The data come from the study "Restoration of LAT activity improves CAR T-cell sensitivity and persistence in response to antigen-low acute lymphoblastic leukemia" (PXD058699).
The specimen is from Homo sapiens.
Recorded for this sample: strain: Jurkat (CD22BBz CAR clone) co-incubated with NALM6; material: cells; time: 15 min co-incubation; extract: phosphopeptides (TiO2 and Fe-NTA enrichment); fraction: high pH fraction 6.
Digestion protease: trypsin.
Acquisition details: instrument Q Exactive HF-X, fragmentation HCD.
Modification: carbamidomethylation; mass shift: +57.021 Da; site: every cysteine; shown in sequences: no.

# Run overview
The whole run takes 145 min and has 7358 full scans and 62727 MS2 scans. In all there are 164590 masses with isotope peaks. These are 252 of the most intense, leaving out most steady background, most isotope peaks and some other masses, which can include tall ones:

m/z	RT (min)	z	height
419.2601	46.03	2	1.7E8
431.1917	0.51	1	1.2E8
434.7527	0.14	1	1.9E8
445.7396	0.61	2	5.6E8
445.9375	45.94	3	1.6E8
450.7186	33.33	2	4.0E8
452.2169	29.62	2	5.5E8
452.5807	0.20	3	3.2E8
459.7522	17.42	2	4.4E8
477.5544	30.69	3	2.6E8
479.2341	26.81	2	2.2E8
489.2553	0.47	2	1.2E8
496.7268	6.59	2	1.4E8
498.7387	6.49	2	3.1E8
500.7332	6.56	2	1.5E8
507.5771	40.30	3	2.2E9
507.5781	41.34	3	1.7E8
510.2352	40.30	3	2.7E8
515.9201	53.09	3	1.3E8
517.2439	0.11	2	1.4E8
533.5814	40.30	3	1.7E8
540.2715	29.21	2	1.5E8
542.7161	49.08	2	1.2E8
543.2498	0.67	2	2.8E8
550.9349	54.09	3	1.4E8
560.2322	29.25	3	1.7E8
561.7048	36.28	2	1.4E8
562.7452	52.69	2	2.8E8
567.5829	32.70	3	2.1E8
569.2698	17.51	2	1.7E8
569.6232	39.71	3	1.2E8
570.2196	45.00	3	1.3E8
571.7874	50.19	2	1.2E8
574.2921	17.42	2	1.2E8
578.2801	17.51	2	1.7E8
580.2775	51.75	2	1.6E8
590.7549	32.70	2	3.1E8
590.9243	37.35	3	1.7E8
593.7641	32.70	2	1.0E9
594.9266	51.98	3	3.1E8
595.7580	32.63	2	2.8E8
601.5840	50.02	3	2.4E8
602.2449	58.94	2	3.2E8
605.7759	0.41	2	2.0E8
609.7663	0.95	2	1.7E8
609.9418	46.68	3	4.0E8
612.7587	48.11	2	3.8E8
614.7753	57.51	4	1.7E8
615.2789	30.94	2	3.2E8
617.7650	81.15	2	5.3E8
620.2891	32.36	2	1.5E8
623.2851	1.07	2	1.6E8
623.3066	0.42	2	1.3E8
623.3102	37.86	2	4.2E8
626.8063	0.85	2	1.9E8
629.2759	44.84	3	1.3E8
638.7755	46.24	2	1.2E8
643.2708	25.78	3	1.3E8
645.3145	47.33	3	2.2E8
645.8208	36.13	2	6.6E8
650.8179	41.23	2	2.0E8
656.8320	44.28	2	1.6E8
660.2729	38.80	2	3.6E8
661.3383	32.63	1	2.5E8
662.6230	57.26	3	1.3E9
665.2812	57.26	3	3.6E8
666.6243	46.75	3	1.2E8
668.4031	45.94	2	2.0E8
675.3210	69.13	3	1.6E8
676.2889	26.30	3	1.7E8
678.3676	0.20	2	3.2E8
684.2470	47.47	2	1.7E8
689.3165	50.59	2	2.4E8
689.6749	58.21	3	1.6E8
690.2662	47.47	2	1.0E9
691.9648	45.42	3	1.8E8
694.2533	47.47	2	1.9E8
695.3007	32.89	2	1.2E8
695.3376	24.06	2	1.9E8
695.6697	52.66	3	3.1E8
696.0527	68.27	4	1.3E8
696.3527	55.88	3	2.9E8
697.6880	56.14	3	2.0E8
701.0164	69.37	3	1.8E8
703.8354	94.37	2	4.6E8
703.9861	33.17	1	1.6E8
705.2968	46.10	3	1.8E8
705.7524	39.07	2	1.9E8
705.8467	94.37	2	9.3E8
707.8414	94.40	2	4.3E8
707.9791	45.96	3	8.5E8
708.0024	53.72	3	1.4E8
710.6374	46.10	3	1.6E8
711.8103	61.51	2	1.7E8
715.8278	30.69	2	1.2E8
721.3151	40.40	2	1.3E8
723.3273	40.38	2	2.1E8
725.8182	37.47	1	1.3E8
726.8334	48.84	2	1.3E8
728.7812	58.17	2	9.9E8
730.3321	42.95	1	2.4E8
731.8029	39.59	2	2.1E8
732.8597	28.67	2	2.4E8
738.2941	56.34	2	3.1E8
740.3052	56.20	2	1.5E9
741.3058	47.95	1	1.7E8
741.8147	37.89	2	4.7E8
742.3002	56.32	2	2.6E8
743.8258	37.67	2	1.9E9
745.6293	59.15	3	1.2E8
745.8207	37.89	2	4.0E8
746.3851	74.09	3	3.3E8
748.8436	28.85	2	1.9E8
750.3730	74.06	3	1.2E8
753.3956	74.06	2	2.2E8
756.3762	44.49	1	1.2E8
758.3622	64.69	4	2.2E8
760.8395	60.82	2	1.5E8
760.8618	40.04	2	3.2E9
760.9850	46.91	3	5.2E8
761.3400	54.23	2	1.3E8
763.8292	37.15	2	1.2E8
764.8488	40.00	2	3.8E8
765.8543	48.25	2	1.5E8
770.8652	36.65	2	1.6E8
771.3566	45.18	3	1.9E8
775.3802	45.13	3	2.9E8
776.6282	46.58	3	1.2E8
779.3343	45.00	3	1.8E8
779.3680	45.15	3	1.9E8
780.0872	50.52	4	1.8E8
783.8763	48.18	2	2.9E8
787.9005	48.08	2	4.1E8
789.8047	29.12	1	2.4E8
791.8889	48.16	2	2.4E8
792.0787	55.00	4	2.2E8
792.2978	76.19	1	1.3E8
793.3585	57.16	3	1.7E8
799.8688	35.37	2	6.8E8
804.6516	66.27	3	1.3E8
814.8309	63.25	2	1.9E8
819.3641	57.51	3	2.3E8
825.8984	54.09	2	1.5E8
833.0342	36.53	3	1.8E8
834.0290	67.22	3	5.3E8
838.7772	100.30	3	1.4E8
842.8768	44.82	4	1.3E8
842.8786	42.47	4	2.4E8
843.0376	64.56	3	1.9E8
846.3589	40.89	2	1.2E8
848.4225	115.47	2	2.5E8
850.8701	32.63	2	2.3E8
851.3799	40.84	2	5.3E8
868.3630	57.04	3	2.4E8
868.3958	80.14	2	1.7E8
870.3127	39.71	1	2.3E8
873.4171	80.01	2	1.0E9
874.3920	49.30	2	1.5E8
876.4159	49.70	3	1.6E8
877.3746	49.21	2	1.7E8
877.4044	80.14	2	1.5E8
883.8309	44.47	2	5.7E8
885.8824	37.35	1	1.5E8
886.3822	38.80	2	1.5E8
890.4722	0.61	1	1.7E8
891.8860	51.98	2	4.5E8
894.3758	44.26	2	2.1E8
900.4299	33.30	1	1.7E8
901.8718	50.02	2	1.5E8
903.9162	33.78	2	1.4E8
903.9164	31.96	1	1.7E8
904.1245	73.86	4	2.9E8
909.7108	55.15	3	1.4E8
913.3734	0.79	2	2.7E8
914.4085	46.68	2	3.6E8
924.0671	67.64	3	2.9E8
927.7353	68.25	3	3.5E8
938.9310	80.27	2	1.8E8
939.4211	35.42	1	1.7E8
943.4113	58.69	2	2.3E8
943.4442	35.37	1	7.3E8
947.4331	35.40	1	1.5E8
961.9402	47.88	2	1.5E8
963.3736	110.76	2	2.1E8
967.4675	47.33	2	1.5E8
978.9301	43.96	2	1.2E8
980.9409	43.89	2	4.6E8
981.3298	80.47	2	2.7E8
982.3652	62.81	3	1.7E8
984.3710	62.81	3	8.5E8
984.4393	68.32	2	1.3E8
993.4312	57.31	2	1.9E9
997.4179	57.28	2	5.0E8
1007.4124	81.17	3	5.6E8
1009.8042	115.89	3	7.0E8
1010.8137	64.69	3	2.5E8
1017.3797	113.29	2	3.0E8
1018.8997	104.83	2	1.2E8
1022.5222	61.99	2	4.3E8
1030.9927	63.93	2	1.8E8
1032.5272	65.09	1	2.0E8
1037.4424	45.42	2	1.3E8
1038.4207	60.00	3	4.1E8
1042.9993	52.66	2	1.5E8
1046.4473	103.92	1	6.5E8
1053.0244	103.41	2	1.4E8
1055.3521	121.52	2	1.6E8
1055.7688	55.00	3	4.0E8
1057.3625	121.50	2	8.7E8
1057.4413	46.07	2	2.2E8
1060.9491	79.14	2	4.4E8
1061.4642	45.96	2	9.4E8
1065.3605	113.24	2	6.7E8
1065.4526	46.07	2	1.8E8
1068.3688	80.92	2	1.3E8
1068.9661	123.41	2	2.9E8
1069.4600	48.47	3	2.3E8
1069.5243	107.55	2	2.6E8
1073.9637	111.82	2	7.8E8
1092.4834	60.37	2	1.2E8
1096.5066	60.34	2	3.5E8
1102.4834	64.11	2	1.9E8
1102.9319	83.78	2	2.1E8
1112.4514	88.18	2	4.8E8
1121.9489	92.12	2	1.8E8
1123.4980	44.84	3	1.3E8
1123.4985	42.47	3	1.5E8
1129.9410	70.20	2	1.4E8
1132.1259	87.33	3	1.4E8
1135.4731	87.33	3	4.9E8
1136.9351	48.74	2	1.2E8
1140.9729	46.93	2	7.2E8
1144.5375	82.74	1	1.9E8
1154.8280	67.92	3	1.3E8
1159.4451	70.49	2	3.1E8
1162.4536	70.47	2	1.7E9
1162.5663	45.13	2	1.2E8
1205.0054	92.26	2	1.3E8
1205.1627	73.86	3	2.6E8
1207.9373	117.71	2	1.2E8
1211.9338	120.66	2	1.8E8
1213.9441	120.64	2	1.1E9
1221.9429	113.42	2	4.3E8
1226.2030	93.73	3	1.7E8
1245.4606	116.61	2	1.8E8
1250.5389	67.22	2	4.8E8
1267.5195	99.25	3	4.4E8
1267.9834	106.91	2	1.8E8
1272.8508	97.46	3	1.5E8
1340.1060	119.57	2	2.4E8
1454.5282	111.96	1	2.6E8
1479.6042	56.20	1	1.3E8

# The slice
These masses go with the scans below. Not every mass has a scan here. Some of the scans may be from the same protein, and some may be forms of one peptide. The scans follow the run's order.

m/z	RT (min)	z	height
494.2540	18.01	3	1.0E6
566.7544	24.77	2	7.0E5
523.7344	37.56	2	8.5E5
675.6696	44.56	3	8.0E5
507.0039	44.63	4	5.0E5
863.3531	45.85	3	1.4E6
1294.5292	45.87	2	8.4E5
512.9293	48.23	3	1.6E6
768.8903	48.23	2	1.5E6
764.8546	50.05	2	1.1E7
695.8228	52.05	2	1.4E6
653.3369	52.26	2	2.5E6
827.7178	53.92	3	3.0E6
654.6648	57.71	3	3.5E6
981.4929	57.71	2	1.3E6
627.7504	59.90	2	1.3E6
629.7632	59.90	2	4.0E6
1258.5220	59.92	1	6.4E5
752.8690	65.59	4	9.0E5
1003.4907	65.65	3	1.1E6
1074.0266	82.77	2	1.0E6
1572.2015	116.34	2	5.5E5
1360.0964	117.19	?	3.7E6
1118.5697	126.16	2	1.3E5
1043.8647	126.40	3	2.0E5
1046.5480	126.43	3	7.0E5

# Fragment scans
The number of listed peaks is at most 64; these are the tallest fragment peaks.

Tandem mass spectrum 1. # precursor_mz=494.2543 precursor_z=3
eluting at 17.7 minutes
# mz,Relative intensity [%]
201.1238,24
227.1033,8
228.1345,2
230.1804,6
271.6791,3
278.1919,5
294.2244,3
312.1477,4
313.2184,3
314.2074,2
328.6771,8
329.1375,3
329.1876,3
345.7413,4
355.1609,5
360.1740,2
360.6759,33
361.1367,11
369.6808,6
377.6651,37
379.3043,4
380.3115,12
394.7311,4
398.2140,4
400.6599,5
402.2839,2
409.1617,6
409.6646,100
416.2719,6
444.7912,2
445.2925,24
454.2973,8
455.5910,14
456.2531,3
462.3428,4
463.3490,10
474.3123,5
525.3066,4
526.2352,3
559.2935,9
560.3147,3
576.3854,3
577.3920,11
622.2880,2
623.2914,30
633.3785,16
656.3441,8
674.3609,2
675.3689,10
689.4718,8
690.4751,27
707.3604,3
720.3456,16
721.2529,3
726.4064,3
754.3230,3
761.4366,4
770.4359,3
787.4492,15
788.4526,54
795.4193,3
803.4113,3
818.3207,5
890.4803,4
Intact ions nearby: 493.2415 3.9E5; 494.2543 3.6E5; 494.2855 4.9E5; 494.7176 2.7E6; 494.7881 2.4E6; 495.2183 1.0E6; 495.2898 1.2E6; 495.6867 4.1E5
Possible identities:
- SFHMKPILNLS(+79.97)I selected as M+1 (0.30)
- GPGR(+6.02)PVSS(+79.97)PHELR(+6.02) (0.20)
- GPGR(+6.02)PVS(+79.97)SPHELR(+6.02) (0.10)
- none of these (0.40)
What each peak is, assuming the first:
- y2-H3PO4, 201.1238
- y3-H3PO4, 314.2074
- y4, 526.2352
- y5-NH3, 622.2880
- y5-NH3 isotope, 623.2914

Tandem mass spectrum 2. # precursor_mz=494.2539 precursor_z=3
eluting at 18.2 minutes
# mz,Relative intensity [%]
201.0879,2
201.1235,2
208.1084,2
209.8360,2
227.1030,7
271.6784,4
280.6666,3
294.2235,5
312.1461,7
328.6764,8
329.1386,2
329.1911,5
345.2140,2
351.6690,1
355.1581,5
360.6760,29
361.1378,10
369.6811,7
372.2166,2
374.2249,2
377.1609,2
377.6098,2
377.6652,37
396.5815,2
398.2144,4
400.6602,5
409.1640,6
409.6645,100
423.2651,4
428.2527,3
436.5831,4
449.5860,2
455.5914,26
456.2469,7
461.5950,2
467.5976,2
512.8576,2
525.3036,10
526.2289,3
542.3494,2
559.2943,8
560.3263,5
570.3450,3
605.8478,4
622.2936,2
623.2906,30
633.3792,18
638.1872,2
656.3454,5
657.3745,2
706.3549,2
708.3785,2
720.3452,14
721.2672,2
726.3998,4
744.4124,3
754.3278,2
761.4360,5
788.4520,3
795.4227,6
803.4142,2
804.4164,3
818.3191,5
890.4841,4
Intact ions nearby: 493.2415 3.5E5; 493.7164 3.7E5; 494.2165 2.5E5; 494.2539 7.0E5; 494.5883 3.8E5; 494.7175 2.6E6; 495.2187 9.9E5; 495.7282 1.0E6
Possible identities:
- GPGR(+6.02)PVS(+79.97)SPHELR(+6.02) (0.70)
- GPGR(+6.02)PVSS(+79.97)PHELR(+6.02) (0.10)
- none of these (0.20)
Source protein: Protein SPT2 homolog (SPTY2D1, Q68D10)
What each peak is, assuming the first:
- y4^2, 280.6666
- y2, 294.2235
- y5^2, 329.1911
- b4, 374.2249
- y3, 423.2651
- prec-H3PO4^3, 461.5950
- a6, 542.3494
- y4, 560.3263
- b6, 570.3450
- y5, 657.3745
- b8-H3PO4, 726.3998
- y6, 744.4124

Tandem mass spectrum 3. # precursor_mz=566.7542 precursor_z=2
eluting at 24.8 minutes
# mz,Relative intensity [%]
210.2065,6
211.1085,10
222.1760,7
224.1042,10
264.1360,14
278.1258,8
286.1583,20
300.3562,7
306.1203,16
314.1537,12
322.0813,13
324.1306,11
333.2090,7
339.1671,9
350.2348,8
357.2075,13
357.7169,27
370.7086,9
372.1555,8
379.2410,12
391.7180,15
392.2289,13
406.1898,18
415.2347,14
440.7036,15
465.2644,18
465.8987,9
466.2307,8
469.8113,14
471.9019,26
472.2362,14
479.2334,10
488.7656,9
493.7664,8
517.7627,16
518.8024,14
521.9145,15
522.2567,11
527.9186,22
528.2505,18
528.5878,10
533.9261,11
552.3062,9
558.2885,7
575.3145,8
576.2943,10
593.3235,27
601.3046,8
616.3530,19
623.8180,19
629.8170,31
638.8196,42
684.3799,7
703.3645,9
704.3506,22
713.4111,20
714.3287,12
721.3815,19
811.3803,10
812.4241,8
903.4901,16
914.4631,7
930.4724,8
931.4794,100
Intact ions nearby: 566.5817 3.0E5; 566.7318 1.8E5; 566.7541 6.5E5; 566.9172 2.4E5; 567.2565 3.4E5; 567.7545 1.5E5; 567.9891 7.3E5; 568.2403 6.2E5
Possible identities:
- MS(+79.97)LQQDQAK(+4.03) (0.99)
Source protein: E3 ubiquitin-protein ligase MYCBP2 (MYCBP2, O75592)
What each peak is:
- y2, 222.1760
- b3-H3PO4, 314.1537
- y3-NH3, 333.2090
- y3, 350.2348
- y4, 465.2644
- prec-H3PO4^2, 517.7627
- y5-H2O, 575.3145
- y5-NH3, 576.2943
- y5, 593.3235
- y6-H2O, 703.3645
- y6-NH3, 704.3506
- y6, 721.3815
- y8-H3PO4, 903.4901

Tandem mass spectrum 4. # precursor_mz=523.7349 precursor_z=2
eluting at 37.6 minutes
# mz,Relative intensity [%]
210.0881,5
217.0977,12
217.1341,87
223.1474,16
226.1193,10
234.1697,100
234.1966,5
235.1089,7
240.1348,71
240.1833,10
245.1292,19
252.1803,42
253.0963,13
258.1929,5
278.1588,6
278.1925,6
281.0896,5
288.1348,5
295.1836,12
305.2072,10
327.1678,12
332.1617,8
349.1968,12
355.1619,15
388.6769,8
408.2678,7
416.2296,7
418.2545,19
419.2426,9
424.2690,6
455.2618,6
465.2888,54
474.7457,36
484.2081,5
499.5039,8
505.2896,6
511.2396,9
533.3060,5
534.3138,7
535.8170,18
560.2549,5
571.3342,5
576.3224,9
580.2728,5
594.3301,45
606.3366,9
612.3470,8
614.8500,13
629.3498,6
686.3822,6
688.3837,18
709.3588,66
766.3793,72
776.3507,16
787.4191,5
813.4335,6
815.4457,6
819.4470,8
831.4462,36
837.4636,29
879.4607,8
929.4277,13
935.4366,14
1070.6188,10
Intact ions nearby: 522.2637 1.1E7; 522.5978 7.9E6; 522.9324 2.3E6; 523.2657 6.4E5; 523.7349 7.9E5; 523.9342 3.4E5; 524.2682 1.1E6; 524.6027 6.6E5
Possible identities:
- S(+79.97)LGDEGLNR(+6.02) (0.99)
Source protein: 1-phosphatidylinositol 4,5-bisphosphate phosphodiesterase beta-3 (PLCB3, Q01970)
What each peak is:
- b3-H3PO4, 240.1348
- a2, 253.0963
- y2-NH3, 278.1588
- b2, 281.0896
- y2, 295.1836
- b4-H3PO4, 355.1619
- y3, 408.2678
- y4, 465.2888
- prec-H3PO4^2, 474.7457
- b5-H3PO4, 484.2081
- y5-H2O, 576.3224
- y5, 594.3301
- y6, 709.3588
- y7, 766.3793
- y8, 879.4607

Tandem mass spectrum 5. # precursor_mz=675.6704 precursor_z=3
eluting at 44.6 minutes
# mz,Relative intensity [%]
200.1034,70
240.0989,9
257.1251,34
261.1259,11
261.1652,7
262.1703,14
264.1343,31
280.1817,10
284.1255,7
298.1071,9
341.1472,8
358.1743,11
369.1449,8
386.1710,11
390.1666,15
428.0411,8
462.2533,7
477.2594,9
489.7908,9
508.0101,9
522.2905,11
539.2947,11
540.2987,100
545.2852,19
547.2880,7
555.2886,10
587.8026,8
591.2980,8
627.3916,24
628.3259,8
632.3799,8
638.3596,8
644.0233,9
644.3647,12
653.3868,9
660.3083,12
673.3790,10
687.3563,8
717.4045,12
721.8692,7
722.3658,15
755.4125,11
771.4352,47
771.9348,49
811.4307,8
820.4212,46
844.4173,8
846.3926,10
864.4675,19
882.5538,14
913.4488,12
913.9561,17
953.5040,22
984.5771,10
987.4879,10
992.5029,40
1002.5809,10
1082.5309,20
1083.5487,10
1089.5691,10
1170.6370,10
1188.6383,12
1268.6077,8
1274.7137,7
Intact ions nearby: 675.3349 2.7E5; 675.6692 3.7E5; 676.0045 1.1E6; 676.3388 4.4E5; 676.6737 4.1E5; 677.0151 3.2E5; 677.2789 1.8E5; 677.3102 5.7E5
Possible identities:
- AQGEPVAGHES(+79.97)PK(+4.03)IPYEK(+4.03) (0.99)
Source protein: Protein transport protein Sec31A (SEC31A, O94979)
What each peak is:
- b2, 200.1034
- b3-NH3, 240.0989
- b3, 257.1251
- int PY, 261.1259
- y2-H2O, 262.1703
- y2, 280.1817
- int GEP, 284.1255
- a4, 358.1743
- b4-NH3, 369.1449
- b4, 386.1710
- int PYE, 390.1666
- y4-H2O, 522.2905
- y4, 540.2987
- y5, 653.3868
- y12-H3PO4^2, 673.3790
- y12^2, 722.3658
- y14-H3PO4^2, 771.4352
- y14-H3PO4^2 isotope, 771.9348
- y14^2, 820.4212
- y16-H3PO4^2, 864.4675
- y7, 882.5538
- y16^2, 913.4488
- y16^2 isotope, 913.9561
- y11-H3PO4, 1274.7137

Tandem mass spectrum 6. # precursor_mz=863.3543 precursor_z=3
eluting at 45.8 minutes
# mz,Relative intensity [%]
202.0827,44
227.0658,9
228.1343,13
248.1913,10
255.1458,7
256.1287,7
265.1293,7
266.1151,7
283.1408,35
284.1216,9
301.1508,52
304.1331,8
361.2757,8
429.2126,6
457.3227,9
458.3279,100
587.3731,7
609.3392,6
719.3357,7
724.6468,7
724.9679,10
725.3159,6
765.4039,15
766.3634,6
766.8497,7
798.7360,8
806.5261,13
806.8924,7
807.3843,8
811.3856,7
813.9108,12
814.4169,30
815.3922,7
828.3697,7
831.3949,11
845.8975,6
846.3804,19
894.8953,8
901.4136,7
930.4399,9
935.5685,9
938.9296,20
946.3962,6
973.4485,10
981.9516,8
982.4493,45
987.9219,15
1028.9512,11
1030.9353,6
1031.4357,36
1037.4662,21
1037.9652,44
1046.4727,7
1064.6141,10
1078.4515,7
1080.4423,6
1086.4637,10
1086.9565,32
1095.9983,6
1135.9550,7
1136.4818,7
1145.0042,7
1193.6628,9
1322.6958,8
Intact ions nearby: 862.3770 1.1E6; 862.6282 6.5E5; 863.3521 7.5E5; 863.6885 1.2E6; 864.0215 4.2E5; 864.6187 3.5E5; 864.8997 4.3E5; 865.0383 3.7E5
Possible identities:
- NSVQSGES(+79.97)DS(+79.97)DEEEESK(+4.03)EPPIK(+4.03) (0.99)
Source protein: E3 ubiquitin-protein ligase MYCBP2 (MYCBP2, O75592)
What each peak is:
- b2, 202.0827
- int VQ, 228.1343
- b3-H2O, 283.1408
- b3-NH3, 284.1216
- b3, 301.1508
- y3, 361.2757
- b4, 429.2126
- y4, 458.3279
- y5, 587.3731
- y7, 806.5261
- y14-H3PO4^2, 811.3856
- y15-H3PO4^2, 894.8953
- y8, 935.5685
- y17-H3PO4^2, 987.9219
- y18-H3PO4^2, 1031.4357
- y9, 1064.6141
- y19-NH3^2, 1135.9550
- y20-H3PO4^2, 1145.0042
- y10, 1193.6628
- y11, 1322.6958

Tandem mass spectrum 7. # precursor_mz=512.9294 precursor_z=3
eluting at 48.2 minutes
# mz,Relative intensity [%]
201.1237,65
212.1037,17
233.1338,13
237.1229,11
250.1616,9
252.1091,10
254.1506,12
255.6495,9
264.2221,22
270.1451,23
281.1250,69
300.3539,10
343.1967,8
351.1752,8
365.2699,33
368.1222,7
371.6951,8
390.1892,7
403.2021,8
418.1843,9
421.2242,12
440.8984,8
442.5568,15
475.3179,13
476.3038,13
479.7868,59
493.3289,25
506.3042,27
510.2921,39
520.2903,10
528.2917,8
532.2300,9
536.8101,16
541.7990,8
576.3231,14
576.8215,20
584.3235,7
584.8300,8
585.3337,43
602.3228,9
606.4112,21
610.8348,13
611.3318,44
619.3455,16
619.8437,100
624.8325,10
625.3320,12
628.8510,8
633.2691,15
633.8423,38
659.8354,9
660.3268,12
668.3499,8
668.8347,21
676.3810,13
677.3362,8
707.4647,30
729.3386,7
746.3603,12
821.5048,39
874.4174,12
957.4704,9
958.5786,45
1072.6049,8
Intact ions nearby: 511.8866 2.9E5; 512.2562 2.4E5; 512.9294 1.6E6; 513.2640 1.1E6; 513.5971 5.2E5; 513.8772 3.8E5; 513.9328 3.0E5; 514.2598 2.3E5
Possible identities:
- SLS(+79.97)PNHNTLQTLK(+4.03) (0.99)
Source protein: E3 ubiquitin-protein ligase MYCBP2 (MYCBP2, O75592)
What each peak is:
- b2, 201.1237
- int PN, 212.1037
- int NH, 252.1091
- y2, 264.2221
- b3-H3PO4, 270.1451
- int TLQ, 343.1967
- y3, 365.2699
- b3, 368.1222
- y4-H2O, 475.3179
- y4-NH3, 476.3038
- y8^2, 479.7868
- y4, 493.3289
- y9-NH3^2, 528.2917
- y9^2, 536.8101
- y10-H2O^2, 576.3231
- y10-NH3^2, 576.8215
- y10^2, 585.3337
- y5, 606.4112
- y11-H3PO4^2, 619.8437
- y11-H2O^2, 659.8354
- y11-NH3^2, 660.3268
- y11^2, 668.8347
- y12-H3PO4^2, 676.3810
- int PNHNTL, 677.3362
- y6, 707.4647
- y7, 821.5048
- y9, 1072.6049

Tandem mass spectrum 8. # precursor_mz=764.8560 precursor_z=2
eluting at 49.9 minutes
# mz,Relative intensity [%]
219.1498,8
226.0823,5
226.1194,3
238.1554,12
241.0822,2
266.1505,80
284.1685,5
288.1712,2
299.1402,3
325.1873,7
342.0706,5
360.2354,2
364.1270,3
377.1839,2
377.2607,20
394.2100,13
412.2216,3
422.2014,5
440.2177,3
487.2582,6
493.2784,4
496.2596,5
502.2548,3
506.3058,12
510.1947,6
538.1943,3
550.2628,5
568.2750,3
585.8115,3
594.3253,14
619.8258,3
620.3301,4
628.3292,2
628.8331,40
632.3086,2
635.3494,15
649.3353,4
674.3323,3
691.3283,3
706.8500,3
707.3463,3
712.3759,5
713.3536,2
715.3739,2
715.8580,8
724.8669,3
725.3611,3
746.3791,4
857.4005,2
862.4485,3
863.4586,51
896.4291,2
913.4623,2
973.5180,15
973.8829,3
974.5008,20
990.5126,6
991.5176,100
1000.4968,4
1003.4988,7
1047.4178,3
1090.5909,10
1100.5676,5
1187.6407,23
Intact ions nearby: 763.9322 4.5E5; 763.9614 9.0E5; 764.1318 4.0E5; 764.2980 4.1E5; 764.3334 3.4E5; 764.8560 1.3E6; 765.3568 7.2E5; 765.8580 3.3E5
Possible identities:
- SSS(+79.97)PVQVEEEPVR(+6.02) (0.90)
Source protein: Phosphatase and actin regulator 4 (PHACTR4, Q8IZ21)
What each peak is:
- int PVQ, 325.1873
- b3, 342.0706
- y3-NH3, 360.2354
- int S(+79.97)PV, 364.1270
- y3, 377.2607
- b5-H3PO4, 440.2177
- y8-H2O^2, 487.2582
- y8^2, 496.2596
- y4, 506.3058
- a5, 510.1947
- b5, 538.1943
- b6-H3PO4, 568.2750
- y10-NH3^2, 585.8115
- y10^2, 594.3253
- y11-H3PO4^2, 628.8331
- y5, 635.3494
- prec-H3PO4^2, 715.8580
- y6-H2O, 746.3791
- y7, 863.4586
- y8-H2O, 973.5180
- y8-NH3, 974.5008
- y8, 991.5176
- y9, 1090.5909
- y10, 1187.6407

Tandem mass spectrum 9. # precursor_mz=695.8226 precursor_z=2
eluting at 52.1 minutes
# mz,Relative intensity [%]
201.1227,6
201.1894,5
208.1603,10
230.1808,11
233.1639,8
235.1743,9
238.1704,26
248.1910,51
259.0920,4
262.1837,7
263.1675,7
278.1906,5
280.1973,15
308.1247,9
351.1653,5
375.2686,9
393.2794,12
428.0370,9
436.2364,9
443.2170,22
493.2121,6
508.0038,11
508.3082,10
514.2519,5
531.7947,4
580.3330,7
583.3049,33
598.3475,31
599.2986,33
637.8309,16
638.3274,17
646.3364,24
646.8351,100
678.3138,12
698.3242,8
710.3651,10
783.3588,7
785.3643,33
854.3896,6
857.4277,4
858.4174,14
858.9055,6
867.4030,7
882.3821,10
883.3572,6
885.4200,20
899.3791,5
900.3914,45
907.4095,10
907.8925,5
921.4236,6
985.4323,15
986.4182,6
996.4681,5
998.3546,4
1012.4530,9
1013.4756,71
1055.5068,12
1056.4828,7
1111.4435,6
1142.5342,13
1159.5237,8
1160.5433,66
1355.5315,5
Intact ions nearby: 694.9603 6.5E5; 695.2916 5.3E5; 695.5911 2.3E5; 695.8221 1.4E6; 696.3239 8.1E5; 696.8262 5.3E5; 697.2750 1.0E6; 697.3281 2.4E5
Possible identities:
- K(+4.03)FIDSDFS(+79.97)ESK(+4.03) (0.95)
- K(+4.03)FIDSDFSES(+79.97)K(+4.03) (0.05)
Source protein: Transcription factor Dp-2 (TFDP2, Q14188)
What each peak is, assuming the first:
- y2, 238.1704
- b2-H2O, 262.1837
- b2-NH3, 263.1675
- b2, 280.1973
- b3-H2O, 375.2686
- b3, 393.2794
- y4-H3PO4, 436.2364
- b4, 508.3082
- y5-H3PO4, 583.3049
- prec-H3PO4^2, 646.8351
- y6-H3PO4, 698.3242
- b6, 710.3651
- y7-H3PO4, 785.3643
- b7, 857.4277
- y8-H3PO4, 900.3914
- y8, 998.3546
- y9-H3PO4, 1013.4756
- b9-H3PO4, 1055.5068
- y9, 1111.4435
- b10-H3PO4, 1142.5342
- y10-H3PO4, 1160.5433

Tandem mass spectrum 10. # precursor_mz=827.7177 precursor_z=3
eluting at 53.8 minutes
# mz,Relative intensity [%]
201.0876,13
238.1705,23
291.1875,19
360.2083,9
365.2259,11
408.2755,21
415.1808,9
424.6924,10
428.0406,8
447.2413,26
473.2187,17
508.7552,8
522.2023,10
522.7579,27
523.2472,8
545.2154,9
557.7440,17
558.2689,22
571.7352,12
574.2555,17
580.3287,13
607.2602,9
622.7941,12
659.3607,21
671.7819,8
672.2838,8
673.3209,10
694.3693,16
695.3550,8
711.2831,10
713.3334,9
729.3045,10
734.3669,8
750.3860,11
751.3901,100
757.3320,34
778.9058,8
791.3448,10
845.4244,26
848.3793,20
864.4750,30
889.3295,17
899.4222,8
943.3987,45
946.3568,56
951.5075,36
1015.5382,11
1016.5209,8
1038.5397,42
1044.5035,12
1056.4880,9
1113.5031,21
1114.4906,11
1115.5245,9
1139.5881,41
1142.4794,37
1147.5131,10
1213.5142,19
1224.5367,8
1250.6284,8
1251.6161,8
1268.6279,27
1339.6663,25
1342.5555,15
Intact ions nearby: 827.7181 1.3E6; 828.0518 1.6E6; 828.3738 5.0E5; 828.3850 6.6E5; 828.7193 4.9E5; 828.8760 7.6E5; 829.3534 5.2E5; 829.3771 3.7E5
Possible identities:
- R(+6.02)QSS(+79.97)PSCGPVAETSSIGNGDGISK(+4.03) (0.60)
- R(+6.02)QS(+79.97)SPSCGPVAETSSIGNGDGISK(+4.03) (0.40)
Source protein: Mitogen-activated protein kinase kinase kinase kinase 5 (MAP4K5, Q9Y4K4)
What each peak is, assuming the first:
- int AE, 201.0876
- y2, 238.1705
- b2, 291.1875
- b3-H2O, 360.2083
- y4, 408.2755
- b8-H3PO4^2, 424.6924
- b4-H3PO4, 447.2413
- b9-H3PO4^2, 473.2187
- b9^2, 522.2023
- b10-H3PO4^2, 522.7579
- b4, 545.2154
- b11-H3PO4^2, 558.2689
- y6, 580.3287
- b11^2, 607.2602
- b12-H3PO4^2, 622.7941
- b12^2, 671.7819
- b12^2 isotope, 672.2838
- b13-H3PO4^2, 673.3209
- y7, 694.3693
- b6, 729.3045
- y8-NH3, 734.3669
- y8, 751.3901
- b8-H3PO4, 848.3793
- y9, 864.4750
- b7, 889.3295
- b8, 946.3568
- y10, 951.5075
- y11, 1038.5397
- b10-H3PO4, 1044.5035
- y12, 1139.5881
- b10, 1142.4794
- b11, 1213.5142
- y13-H2O, 1250.6284
- y13, 1268.6279
- y14, 1339.6663
- b12, 1342.5555

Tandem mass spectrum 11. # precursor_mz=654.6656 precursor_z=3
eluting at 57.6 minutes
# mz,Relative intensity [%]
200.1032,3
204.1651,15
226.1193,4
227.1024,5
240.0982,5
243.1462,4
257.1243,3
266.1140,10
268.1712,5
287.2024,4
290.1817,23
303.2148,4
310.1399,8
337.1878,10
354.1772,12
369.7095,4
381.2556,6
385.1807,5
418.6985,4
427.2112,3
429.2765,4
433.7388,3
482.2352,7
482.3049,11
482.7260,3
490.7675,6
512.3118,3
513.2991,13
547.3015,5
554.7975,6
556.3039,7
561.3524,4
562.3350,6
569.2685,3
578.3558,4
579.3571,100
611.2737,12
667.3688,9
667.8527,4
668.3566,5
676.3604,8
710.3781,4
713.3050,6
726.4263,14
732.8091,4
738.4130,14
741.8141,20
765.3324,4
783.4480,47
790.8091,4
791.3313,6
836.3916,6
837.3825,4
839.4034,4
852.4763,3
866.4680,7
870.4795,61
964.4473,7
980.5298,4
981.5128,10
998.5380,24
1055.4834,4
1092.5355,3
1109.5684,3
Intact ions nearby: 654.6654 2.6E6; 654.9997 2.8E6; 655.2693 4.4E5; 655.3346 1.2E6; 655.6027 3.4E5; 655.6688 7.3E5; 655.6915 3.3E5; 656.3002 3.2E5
Possible identities:
- AK(+4.03)T(+79.97)PEPGAQQSGFPTLSR(+6.02) (0.99)
Source protein: Zinc finger protein 408 (ZNF408, Q9H9D4)
What each peak is:
- int AQ, 200.1032
- b2, 204.1651
- int PGA, 226.1193
- int PE, 227.1024
- int QQ, 257.1243
- y2, 268.1712
- b3-H3PO4, 287.2024
- y5^2, 290.1817
- int PGAQ, 354.1772
- b8-H3PO4^2, 369.7095
- y3, 381.2556
- b3, 385.1807
- b8^2, 418.6985
- b9-H3PO4^2, 433.7388
- b4, 482.2352
- y4, 482.3049
- b9^2, 482.7260
- y9-H2O^2, 490.7675
- b5-H3PO4, 513.2991
- y10-H2O^2, 554.7975
- y5-H2O, 561.3524
- y5-NH3, 562.3350
- int PGAQQS, 569.2685
- y5, 579.3571
- b5, 611.2737
- b7-H3PO4, 667.3688
- y13-NH3^2, 667.8527
- y13-NH3^2 isotope, 668.3566
- y13^2, 676.3604
- y6, 726.4263
- b8-H3PO4, 738.4130
- y7, 783.4480
- b8, 836.3916
- b16-NH3^2, 839.4034
- y8-H2O, 852.4763
- b9-H3PO4, 866.4680
- y8, 870.4795
- b9, 964.4473
- y9-H2O, 980.5298
- y9-NH3, 981.5128
- y9, 998.5380
- y10-NH3, 1109.5684

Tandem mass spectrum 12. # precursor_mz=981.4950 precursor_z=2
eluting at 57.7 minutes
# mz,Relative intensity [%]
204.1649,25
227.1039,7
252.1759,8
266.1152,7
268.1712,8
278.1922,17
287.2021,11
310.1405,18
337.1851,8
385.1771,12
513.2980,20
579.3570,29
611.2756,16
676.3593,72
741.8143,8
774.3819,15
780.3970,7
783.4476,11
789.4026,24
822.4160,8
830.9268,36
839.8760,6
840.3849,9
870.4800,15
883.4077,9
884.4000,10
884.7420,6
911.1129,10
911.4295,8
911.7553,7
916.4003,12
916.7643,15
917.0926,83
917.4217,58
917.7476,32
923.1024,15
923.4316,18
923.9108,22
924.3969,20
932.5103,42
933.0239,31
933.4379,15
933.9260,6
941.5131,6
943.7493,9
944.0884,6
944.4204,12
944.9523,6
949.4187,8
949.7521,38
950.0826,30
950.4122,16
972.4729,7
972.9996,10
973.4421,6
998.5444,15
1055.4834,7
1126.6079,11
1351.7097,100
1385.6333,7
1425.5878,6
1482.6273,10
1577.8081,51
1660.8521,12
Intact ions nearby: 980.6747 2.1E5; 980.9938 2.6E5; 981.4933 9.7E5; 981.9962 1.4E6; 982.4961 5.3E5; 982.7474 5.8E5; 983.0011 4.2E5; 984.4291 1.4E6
The same neutral mass as scan 11, in a different charge state and at about the same time. Recurring here: that scan's b3, b5, y2, y5, y7, y8, y9 and y13^2.
Possible identities:
- AK(+4.03)T(+79.97)PEPGAQQSGFPTLSR(+6.02) (0.99)
Source protein: Zinc finger protein 408 (ZNF408, Q9H9D4)
What each peak is:
- b2, 204.1649
- int PE, 227.1039
- y2, 268.1712
- b3-H3PO4, 287.2021
- b3, 385.1771
- b5-H3PO4, 513.2980
- y5, 579.3570
- b5, 611.2756
- y13^2, 676.3593
- y15-H2O^2, 780.3970
- y7, 783.4476
- y15^2, 789.4026
- y16-H3PO4^2, 830.9268
- y8, 870.4800
- prec-H3PO4^2, 932.5103
- y9, 998.5444
- y10, 1126.6079
- y13, 1351.7097
- y15, 1577.8081
- y16-H3PO4, 1660.8521

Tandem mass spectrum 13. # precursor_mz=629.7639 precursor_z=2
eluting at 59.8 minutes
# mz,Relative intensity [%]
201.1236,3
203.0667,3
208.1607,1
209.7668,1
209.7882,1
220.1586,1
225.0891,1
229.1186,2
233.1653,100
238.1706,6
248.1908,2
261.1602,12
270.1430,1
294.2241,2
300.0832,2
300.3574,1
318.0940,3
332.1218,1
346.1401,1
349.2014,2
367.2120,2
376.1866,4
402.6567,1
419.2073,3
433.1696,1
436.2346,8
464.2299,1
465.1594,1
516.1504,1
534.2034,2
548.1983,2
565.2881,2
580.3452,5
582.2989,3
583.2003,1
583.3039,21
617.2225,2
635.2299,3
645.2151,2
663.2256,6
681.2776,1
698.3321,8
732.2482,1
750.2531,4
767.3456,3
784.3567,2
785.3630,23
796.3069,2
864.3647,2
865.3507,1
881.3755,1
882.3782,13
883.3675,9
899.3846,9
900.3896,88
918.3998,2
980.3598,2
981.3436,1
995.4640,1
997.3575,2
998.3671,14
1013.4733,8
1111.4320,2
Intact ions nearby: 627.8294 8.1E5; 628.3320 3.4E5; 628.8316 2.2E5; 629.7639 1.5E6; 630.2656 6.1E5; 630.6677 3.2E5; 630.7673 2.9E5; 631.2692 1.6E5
Against scan 9, the neutral mass is about 132.12 Da lighter. The peaks in common include that scan's y2 and y8. Shifted by that mass: scan 9's b3 to 261.1602 (b2 here), b4 to 376.1866 (b3 here).
Possible identities:
- FIDSDFS(+79.97)ESK(+4.03) (0.98)
Source protein: Transcription factor Dp-2 (TFDP2, Q14188)
What each peak is:
- int ID-CO, 201.1236
- int DS, 203.0667
- y2-H2O, 220.1586
- int ID, 229.1186
- a2, 233.1653
- y2, 238.1706
- b2, 261.1602
- int DSD-H2O, 300.0832
- int DSD, 318.0940
- y3-H2O, 349.2014
- y3, 367.2120
- b3, 376.1866
- y7-H2O^2, 433.1696
- y4-H3PO4, 436.2346
- int DSDF, 465.1594
- y4, 534.2034
- y5-H3PO4, 583.3039
- y5, 681.2776
- y6-H3PO4, 698.3321
- y7-H3PO4, 785.3630
- y6, 796.3069
- y8-H3PO4, 900.3896
- y8-H2O, 980.3598
- y8-NH3, 981.3436
- y8, 998.3671
- y9-H3PO4, 1013.4733

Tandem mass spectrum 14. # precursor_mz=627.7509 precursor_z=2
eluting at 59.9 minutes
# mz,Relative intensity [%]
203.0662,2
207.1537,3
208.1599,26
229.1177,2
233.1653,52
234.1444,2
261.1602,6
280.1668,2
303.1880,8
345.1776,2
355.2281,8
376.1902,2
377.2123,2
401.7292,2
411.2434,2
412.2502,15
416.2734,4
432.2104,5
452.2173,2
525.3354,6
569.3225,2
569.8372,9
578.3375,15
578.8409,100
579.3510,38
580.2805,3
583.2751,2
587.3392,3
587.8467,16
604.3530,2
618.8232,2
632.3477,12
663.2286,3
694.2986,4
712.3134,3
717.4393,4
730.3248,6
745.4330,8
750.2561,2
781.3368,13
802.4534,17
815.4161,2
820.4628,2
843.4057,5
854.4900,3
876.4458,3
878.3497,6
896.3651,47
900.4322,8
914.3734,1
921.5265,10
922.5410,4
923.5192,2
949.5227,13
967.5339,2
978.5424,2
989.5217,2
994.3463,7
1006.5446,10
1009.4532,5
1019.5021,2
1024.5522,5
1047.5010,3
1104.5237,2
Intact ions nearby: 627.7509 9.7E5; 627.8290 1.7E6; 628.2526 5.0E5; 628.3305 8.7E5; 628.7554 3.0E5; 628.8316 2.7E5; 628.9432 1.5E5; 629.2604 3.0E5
Relative to scan 13, the neutral mass is about 4.03 Da lighter. Shared peaks include that scan's b2 and b3. Shifted by that mass: scan 13's y2 to 234.1444, y8 to 994.3463.
Possible identities:
- FIDS(+79.97)DFSESK (0.75)
- FIDSDFS(+79.97)ESK (0.20)
Source protein: Transcription factor Dp-2 (TFDP2, Q14188)
What each peak is, assuming the first:
- a2, 233.1653
- y2, 234.1444
- b2, 261.1602
- y3-H2O, 345.1776
- b3, 376.1902
- y4-H2O, 432.2104
- y6-H2O, 694.2986
- y6, 712.3134
- y7-H3PO4, 781.3368
- y8-H3PO4, 896.3651
- y8, 994.3463
- y9-H3PO4, 1009.4532

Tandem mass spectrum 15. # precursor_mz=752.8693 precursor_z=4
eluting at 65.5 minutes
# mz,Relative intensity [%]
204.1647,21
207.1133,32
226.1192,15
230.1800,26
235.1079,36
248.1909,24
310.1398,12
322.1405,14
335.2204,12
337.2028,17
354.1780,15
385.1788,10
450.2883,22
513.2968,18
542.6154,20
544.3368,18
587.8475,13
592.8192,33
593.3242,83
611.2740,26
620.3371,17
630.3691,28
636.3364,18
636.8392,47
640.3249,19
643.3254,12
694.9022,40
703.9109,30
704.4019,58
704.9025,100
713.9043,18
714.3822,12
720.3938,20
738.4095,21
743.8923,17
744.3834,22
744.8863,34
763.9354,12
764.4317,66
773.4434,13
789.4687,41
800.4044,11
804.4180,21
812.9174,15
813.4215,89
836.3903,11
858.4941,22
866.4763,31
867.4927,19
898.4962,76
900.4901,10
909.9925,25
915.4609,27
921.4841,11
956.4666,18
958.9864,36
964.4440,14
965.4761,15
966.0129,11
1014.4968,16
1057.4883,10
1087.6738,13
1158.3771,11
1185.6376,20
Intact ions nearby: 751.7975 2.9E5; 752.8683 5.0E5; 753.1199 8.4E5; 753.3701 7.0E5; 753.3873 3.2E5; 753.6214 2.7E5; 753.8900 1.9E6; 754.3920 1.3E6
Compared with scan 12, the neutral mass is about 1046.47 Da heavier. Recurring here: that scan's b2, b3 and b5.
Possible identities:
- AK(+4.03)T(+79.97)PEPGAQQSGFPTLSR(+6.02)S(+79.97)PPGPAGSSPK(+4.03) (0.60)
- AK(+4.03)T(+79.97)PEPGAQQSGFPTLS(+79.97)R(+6.02)SPPGPAGSSPK(+4.03) (0.20)
- AK(+4.03)T(+79.97)PEPGAQQSGFPT(+79.97)LSR(+6.02)SPPGPAGSSPK(+4.03) (0.05)
- none of these (0.15)
Source protein: Zinc finger protein 408 (ZNF408, Q9H9D4)
What each peak is, assuming the first:
- b2, 204.1647
- int PGA, 226.1192
- y2-H2O, 230.1800
- y2, 248.1909
- y3, 335.2204
- int PGAQ, 354.1780
- b3, 385.1788
- b5-H3PO4, 513.2968
- y16^3, 542.6154
- b5, 611.2740
- b13-H3PO4^2, 643.3254
- b8-H3PO4, 738.4095
- y16-H3PO4^2, 764.4317
- y16-H2O^2, 804.4180
- y16^2, 813.4215
- b8, 836.3903
- b9-H3PO4, 866.4763
- y10, 898.4962
- y19-H3PO4^2, 909.9925
- y18^2, 915.4609
- y19^2, 958.9864
- b9, 964.4440
- y20-NH3^2, 1014.4968

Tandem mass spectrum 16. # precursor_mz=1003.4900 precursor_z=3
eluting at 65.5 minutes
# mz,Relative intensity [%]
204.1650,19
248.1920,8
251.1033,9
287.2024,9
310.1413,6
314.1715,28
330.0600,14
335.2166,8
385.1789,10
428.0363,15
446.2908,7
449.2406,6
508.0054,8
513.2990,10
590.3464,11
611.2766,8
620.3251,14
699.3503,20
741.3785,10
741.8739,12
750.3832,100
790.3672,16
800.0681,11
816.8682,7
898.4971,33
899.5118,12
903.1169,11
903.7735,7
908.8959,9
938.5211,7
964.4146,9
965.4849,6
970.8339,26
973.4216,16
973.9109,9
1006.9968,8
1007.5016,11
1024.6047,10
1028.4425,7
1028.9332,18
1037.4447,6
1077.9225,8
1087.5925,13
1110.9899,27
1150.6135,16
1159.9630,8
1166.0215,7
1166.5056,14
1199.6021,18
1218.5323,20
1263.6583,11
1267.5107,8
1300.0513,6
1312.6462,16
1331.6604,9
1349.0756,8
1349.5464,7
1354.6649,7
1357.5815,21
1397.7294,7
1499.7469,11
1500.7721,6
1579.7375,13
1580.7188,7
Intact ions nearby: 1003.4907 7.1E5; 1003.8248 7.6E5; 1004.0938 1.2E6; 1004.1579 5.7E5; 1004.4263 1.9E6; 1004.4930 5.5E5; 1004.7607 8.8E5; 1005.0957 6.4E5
Possible identities:
- AK(+4.03)T(+79.97)PEPGAQQSGFPTLSR(+6.02)S(+79.97)PPGPAGSSPK(+4.03) (0.35)
- AK(+4.03)T(+79.97)PEPGAQQS(+79.97)GFPTLSR(+6.02)SPPGPAGSSPK(+4.03) (0.10)
- AK(+4.03)T(+79.97)PEPGAQQSGFPTLS(+79.97)R(+6.02)SPPGPAGSSPK(+4.03) (0.10)
- none of these (0.45)
Source protein: Zinc finger protein 408 (ZNF408, Q9H9D4), if the peptide is right
What each peak is, assuming the first:
- b2, 204.1650
- y2, 248.1920
- b3-H3PO4, 287.2024
- b3, 385.1789
- b5-H3PO4, 513.2990
- b5, 611.2766
- y10, 898.4971
- prec-H3PO4^3, 970.8339
- b19-H3PO4^2, 1006.9968
- b19-H3PO4^2 isotope, 1007.5016
- y24-H3PO4^2, 1150.6135
- y24^2, 1199.6021
- y26-H3PO4^2, 1263.6583
- y26^2, 1312.6462

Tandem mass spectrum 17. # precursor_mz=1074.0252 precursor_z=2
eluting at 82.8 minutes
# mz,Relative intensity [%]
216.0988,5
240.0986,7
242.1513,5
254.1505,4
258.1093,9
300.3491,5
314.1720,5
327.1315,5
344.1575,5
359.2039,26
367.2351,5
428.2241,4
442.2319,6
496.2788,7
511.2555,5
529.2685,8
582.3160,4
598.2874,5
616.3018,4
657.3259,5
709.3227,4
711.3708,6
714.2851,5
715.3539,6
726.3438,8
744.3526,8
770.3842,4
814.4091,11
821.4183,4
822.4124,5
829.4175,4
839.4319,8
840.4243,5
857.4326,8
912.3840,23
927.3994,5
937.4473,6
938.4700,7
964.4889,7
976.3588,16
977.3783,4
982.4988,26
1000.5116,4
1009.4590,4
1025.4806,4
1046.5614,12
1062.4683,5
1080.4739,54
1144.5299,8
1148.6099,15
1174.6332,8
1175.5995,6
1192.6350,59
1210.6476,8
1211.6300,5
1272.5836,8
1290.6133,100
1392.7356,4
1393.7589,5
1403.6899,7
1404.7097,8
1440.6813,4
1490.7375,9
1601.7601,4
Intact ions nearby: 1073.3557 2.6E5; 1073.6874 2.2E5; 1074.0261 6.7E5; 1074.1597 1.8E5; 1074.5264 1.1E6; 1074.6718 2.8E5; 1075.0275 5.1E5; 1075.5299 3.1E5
Possible identities:
- ALEQSQSLPLPAPTSTS(+79.97)PSR (0.90)
Source protein: Guanine nucleotide exchange factor DBS (MCF2L, O15068)
What each peak is:
- int QS, 216.0988
- int EQ-H2O, 240.0986
- int EQ, 258.1093
- b3, 314.1720
- int QSQ, 344.1575
- y3, 359.2039
- y4-H3PO4, 428.2241
- b4, 442.2319
- b5-H2O, 511.2555
- b5, 529.2685
- y6-H3PO4, 616.3018
- b6, 657.3259
- y6, 714.2851
- b7-H2O, 726.3438
- b7, 744.3526
- y8-H3PO4, 814.4091
- b8-H2O, 839.4319
- b8-NH3, 840.4243
- b8, 857.4326
- y8, 912.3840
- y10-H3PO4, 982.4988
- y10-H2O, 1062.4683
- y10, 1080.4739
- y12-H3PO4, 1192.6350
- y12-H2O, 1272.5836
- y12, 1290.6133
- y14-H3PO4, 1392.7356
- y13, 1403.6899
- y14, 1490.7375
- y15-NH3, 1601.7601

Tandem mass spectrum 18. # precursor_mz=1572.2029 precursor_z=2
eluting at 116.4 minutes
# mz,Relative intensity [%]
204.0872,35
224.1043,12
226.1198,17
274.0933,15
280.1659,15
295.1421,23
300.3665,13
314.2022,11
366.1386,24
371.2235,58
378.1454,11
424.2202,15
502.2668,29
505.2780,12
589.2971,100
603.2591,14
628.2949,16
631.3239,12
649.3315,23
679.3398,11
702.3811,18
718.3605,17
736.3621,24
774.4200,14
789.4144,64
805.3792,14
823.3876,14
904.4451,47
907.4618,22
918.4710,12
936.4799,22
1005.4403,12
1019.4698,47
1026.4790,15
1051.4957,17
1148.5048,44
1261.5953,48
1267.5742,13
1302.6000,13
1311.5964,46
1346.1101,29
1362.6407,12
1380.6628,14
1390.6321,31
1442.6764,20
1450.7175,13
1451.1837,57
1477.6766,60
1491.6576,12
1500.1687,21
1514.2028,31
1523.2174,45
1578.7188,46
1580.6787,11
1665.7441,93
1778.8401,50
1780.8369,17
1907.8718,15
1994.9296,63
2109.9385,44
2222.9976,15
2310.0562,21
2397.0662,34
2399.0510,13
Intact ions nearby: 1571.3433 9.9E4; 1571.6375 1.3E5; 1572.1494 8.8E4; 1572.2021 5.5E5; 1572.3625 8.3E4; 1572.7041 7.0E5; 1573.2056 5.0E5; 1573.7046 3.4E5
Possible identities:
- GSPLS(+79.97)PQSSIDSELSTSELEDDSISMGYK(+4.03) (0.95)
Source protein: SLAIN motif-containing protein 1 (SLAIN1, Q8ND83)
What each peak is:
- b3-H2O, 224.1043
- int PQ, 226.1198
- y2, 314.2022
- y3, 371.2235
- int PLS(+79.97), 378.1454
- b5-H3PO4, 424.2202
- y4, 502.2668
- y5, 589.2971
- int PLS(+79.97)PQ, 603.2591
- int PQSSID, 628.2949
- b7-H3PO4, 649.3315
- y6, 702.3811
- b8-H3PO4, 736.3621
- y7, 789.4144
- b9-H3PO4, 823.3876
- y8, 904.4451
- b10-H3PO4, 936.4799
- y9, 1019.4698
- b11-H3PO4, 1051.4957
- y10, 1148.5048
- y11, 1261.5953
- b13-H3PO4, 1267.5742
- y24-H2O^2, 1302.6000
- y24^2, 1311.5964
- y25-H3PO4^2, 1346.1101
- b14-H3PO4, 1380.6628
- y12, 1390.6321
- y27-H3PO4^2, 1451.1837
- y13, 1477.6766
- y27-NH3^2, 1491.6576
- y27^2, 1500.1687
- prec-H3PO4^2, 1523.2174
- y14, 1578.7188
- y15, 1665.7441
- y16, 1778.8401
- y17, 1907.8718
- y18, 1994.9296
- y19, 2109.9385
- y20, 2222.9976
- y21, 2310.0562
- y22, 2397.0662

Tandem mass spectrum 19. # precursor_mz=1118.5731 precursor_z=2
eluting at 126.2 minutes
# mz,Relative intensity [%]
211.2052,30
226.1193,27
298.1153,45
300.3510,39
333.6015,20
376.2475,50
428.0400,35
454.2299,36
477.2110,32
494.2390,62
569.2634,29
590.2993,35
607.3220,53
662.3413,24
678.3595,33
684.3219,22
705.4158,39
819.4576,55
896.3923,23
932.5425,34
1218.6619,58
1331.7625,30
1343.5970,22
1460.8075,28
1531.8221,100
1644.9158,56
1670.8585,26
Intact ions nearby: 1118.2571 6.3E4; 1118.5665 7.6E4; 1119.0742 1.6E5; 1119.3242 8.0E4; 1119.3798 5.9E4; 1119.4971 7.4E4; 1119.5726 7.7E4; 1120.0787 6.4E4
Possible identities:
- NS(+79.97)NPVIAELSQAINSGTLLSK (0.90)
Source protein: Phosphatase and actin regulator 4 (PHACTR4, Q8IZ21)
What each peak is:
- b3-H3PO4, 298.1153
- b5-H3PO4, 494.2390
- b6-H3PO4, 607.3220
- b7-H3PO4, 678.3595
- y7, 705.4158
- y8, 819.4576
- y9, 932.5425
- y12, 1218.6619
- y13, 1331.7625
- y14, 1460.8075
- y15, 1531.8221
- y16, 1644.9158

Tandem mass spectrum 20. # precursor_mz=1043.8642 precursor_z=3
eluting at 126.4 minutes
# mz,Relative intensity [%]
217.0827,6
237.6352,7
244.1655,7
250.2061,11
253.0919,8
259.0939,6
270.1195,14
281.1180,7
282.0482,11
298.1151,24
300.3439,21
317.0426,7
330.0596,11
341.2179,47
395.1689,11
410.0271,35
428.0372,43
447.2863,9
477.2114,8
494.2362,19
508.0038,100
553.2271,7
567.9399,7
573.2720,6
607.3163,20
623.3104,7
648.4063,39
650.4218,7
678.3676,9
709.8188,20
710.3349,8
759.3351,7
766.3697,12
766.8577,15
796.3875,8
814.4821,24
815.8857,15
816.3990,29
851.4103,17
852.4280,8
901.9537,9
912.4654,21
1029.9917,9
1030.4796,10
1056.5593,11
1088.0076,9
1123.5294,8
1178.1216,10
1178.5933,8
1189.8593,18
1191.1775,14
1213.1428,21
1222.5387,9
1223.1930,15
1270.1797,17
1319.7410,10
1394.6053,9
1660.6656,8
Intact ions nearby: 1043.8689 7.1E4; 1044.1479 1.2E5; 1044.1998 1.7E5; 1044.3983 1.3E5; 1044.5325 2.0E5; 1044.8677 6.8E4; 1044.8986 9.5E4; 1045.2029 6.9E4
Possible identities:
- NS(+79.97)NPVIAELSQAINSGTLLSKPS(+79.97)PPLPPK (0.90)
Source protein: Phosphatase and actin regulator 4 (PHACTR4, Q8IZ21)
What each peak is:
- y2, 244.1655
- b2, 282.0482
- b3-H3PO4, 298.1151
- y3, 341.2179
- b4-H3PO4, 395.1689
- b5-H3PO4, 494.2362
- b6-H3PO4, 607.3163
- y6, 648.4063
- y8-H3PO4, 814.4821
- y8, 912.4654
- y20^2, 1056.5593
- y23^2, 1213.1428

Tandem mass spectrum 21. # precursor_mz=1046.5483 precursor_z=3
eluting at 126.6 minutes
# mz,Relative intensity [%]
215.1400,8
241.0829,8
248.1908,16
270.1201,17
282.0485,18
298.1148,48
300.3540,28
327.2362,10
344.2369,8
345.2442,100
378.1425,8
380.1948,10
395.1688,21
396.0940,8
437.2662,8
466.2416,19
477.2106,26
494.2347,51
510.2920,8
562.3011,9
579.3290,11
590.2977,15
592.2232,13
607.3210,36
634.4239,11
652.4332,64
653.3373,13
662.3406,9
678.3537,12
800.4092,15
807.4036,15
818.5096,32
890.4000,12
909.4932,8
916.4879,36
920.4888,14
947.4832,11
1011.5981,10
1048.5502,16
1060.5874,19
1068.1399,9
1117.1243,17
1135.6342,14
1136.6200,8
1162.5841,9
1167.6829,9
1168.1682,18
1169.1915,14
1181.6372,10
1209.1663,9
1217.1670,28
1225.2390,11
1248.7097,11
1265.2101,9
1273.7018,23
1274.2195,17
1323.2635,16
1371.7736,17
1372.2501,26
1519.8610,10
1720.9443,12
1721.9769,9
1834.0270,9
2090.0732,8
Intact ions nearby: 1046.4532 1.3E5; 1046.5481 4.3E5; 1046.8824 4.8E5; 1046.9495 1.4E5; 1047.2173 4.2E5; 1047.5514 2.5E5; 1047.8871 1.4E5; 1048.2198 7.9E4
Compared with scan 20, the neutral mass is about 8.05 Da heavier. Recurring here: that scan's b2. Moved by the same mass, divided by the ion's charge: that scan's y20^2 to 1060.5874, y23^2 to 1217.1670.
Possible identities:
- NS(+79.97)NPVIAELSQAINSGTLLSK(+4.03)PS(+79.97)PPLPPK(+4.03) (0.99)
Source protein: Phosphatase and actin regulator 4 (PHACTR4, Q8IZ21)
What each peak is:
- int TL, 215.1400
- y2, 248.1908
- b2, 282.0485
- b3-H3PO4, 298.1148
- y3, 345.2442
- b4-H3PO4, 395.1688
- b3, 396.0940
- b5-H3PO4, 494.2347
- int PVIAE, 510.2920
- b5, 592.2232
- b6-H3PO4, 607.3210
- y6, 652.4332
- b7-H3PO4, 678.3537
- b8-H3PO4, 807.4036
- y8-H3PO4, 818.5096
- y8, 916.4879
- b9-H3PO4, 920.4888
- y20-H3PO4^2, 1011.5981
- y20^2, 1060.5874
- y21-H3PO4^2, 1068.1399
- y21^2, 1117.1243
- y10, 1135.6342
- y23-H3PO4^2, 1168.1682
- y22^2, 1181.6372
- y23^2, 1217.1670
- y11, 1248.7097
- y24-NH3^2, 1265.2101
- y24^2, 1273.7018
- y25^2, 1323.2635
- y26^2, 1371.7736
- y14, 1519.8610
- y16, 1720.9443
- y17, 1834.0270

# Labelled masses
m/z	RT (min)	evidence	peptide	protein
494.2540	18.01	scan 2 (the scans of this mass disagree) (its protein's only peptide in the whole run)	GPGR(+6.02)PVS(+79.97)SPHELR(+6.02) (site uncertain)	SPTY2D1 (rests on one peptide)
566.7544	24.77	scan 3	MS(+79.97)LQQDQAK(+4.03)	MYCBP2
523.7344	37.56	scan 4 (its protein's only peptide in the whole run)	S(+79.97)LGDEGLNR(+6.02)	PLCB3 (rests on one peptide)
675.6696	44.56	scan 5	AQGEPVAGHES(+79.97)PK(+4.03)IPYEK(+4.03)	SEC31A
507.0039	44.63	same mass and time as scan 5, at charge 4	AQGEPVAGHES(+79.97)PK(+4.03)IPYEK(+4.03)	SEC31A
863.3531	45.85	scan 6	NSVQSGES(+79.97)DS(+79.97)DEEEESK(+4.03)EPPIK(+4.03)	MYCBP2
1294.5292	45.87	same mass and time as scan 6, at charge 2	NSVQSGES(+79.97)DS(+79.97)DEEEESK(+4.03)EPPIK(+4.03)	MYCBP2
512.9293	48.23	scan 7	SLS(+79.97)PNHNTLQTLK(+4.03)	MYCBP2
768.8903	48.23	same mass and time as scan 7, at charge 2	SLS(+79.97)PNHNTLQTLK(+4.03)	MYCBP2
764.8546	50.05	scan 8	SSS(+79.97)PVQVEEEPVR(+6.02)	PHACTR4
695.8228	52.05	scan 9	K(+4.03)FIDSDFS(+79.97)ESK(+4.03) (site uncertain)	TFDP2
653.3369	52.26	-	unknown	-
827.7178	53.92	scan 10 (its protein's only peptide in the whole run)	R(+6.02)QSS(+79.97)PSCGPVAETSSIGNGDGISK(+4.03) (site uncertain)	MAP4K5 (rests on one peptide)
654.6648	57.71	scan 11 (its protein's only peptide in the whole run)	AK(+4.03)T(+79.97)PEPGAQQSGFPTLSR(+6.02)	ZNF408 (rests on one peptide)
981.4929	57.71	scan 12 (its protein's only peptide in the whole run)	AK(+4.03)T(+79.97)PEPGAQQSGFPTLSR(+6.02)	ZNF408 (rests on one peptide)
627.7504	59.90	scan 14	FIDS(+79.97)DFSESK (site uncertain)	TFDP2
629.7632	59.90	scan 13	FIDSDFS(+79.97)ESK(+4.03)	TFDP2
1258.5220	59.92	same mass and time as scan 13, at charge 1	FIDSDFS(+79.97)ESK(+4.03)	TFDP2
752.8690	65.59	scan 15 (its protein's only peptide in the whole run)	AK(+4.03)T(+79.97)PEPGAQQSGFPTLSR(+6.02)S(+79.97)PPGPAGSSPK(+4.03) (site uncertain)	ZNF408 (rests on one peptide)
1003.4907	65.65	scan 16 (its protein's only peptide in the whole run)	AK(+4.03)T(+79.97)PEPGAQQSGFPTLSR(+6.02)S(+79.97)PPGPAGSSPK(+4.03) (only a guess)	ZNF408, if the peptide is right (rests on one peptide)
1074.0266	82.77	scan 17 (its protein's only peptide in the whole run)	ALEQSQSLPLPAPTSTS(+79.97)PSR	MCF2L (rests on one peptide)
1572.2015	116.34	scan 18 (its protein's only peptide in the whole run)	GSPLS(+79.97)PQSSIDSELSTSELEDDSISMGYK(+4.03)	SLAIN1 (rests on one peptide)
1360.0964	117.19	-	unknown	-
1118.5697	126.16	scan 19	NS(+79.97)NPVIAELSQAINSGTLLSK	PHACTR4
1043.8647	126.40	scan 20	NS(+79.97)NPVIAELSQAINSGTLLSKPS(+79.97)PPLPPK	PHACTR4
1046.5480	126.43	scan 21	NS(+79.97)NPVIAELSQAINSGTLLSK(+4.03)PS(+79.97)PPLPPK(+4.03)	PHACTR4

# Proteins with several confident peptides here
- Scans 3, 6 and 7: 3 peptides of E3 ubiquitin-protein ligase MYCBP2 (MYCBP2, O75592). These scans cover residues 174-195, 2318-2326 and 2787-2799 of its 4678 residues.
- Scans 8, 19, 20 and 21: 3 peptides of Phosphatase and actin regulator 4 (PHACTR4, Q8IZ21). These scans cover residues 116-128 and 269-297 of its 702 residues.
- Scans 9, 13 and 14: 2 peptides of Transcription factor Dp-2 (TFDP2, Q14188). These scans cover residues 110-120 of its 446 residues.
- Scans 11, 12 and 15: 2 peptides of Zinc finger protein 408 (ZNF408, Q9H9D4). These scans cover residues 320-348 of its 720 residues. Scan 16 may belong here too.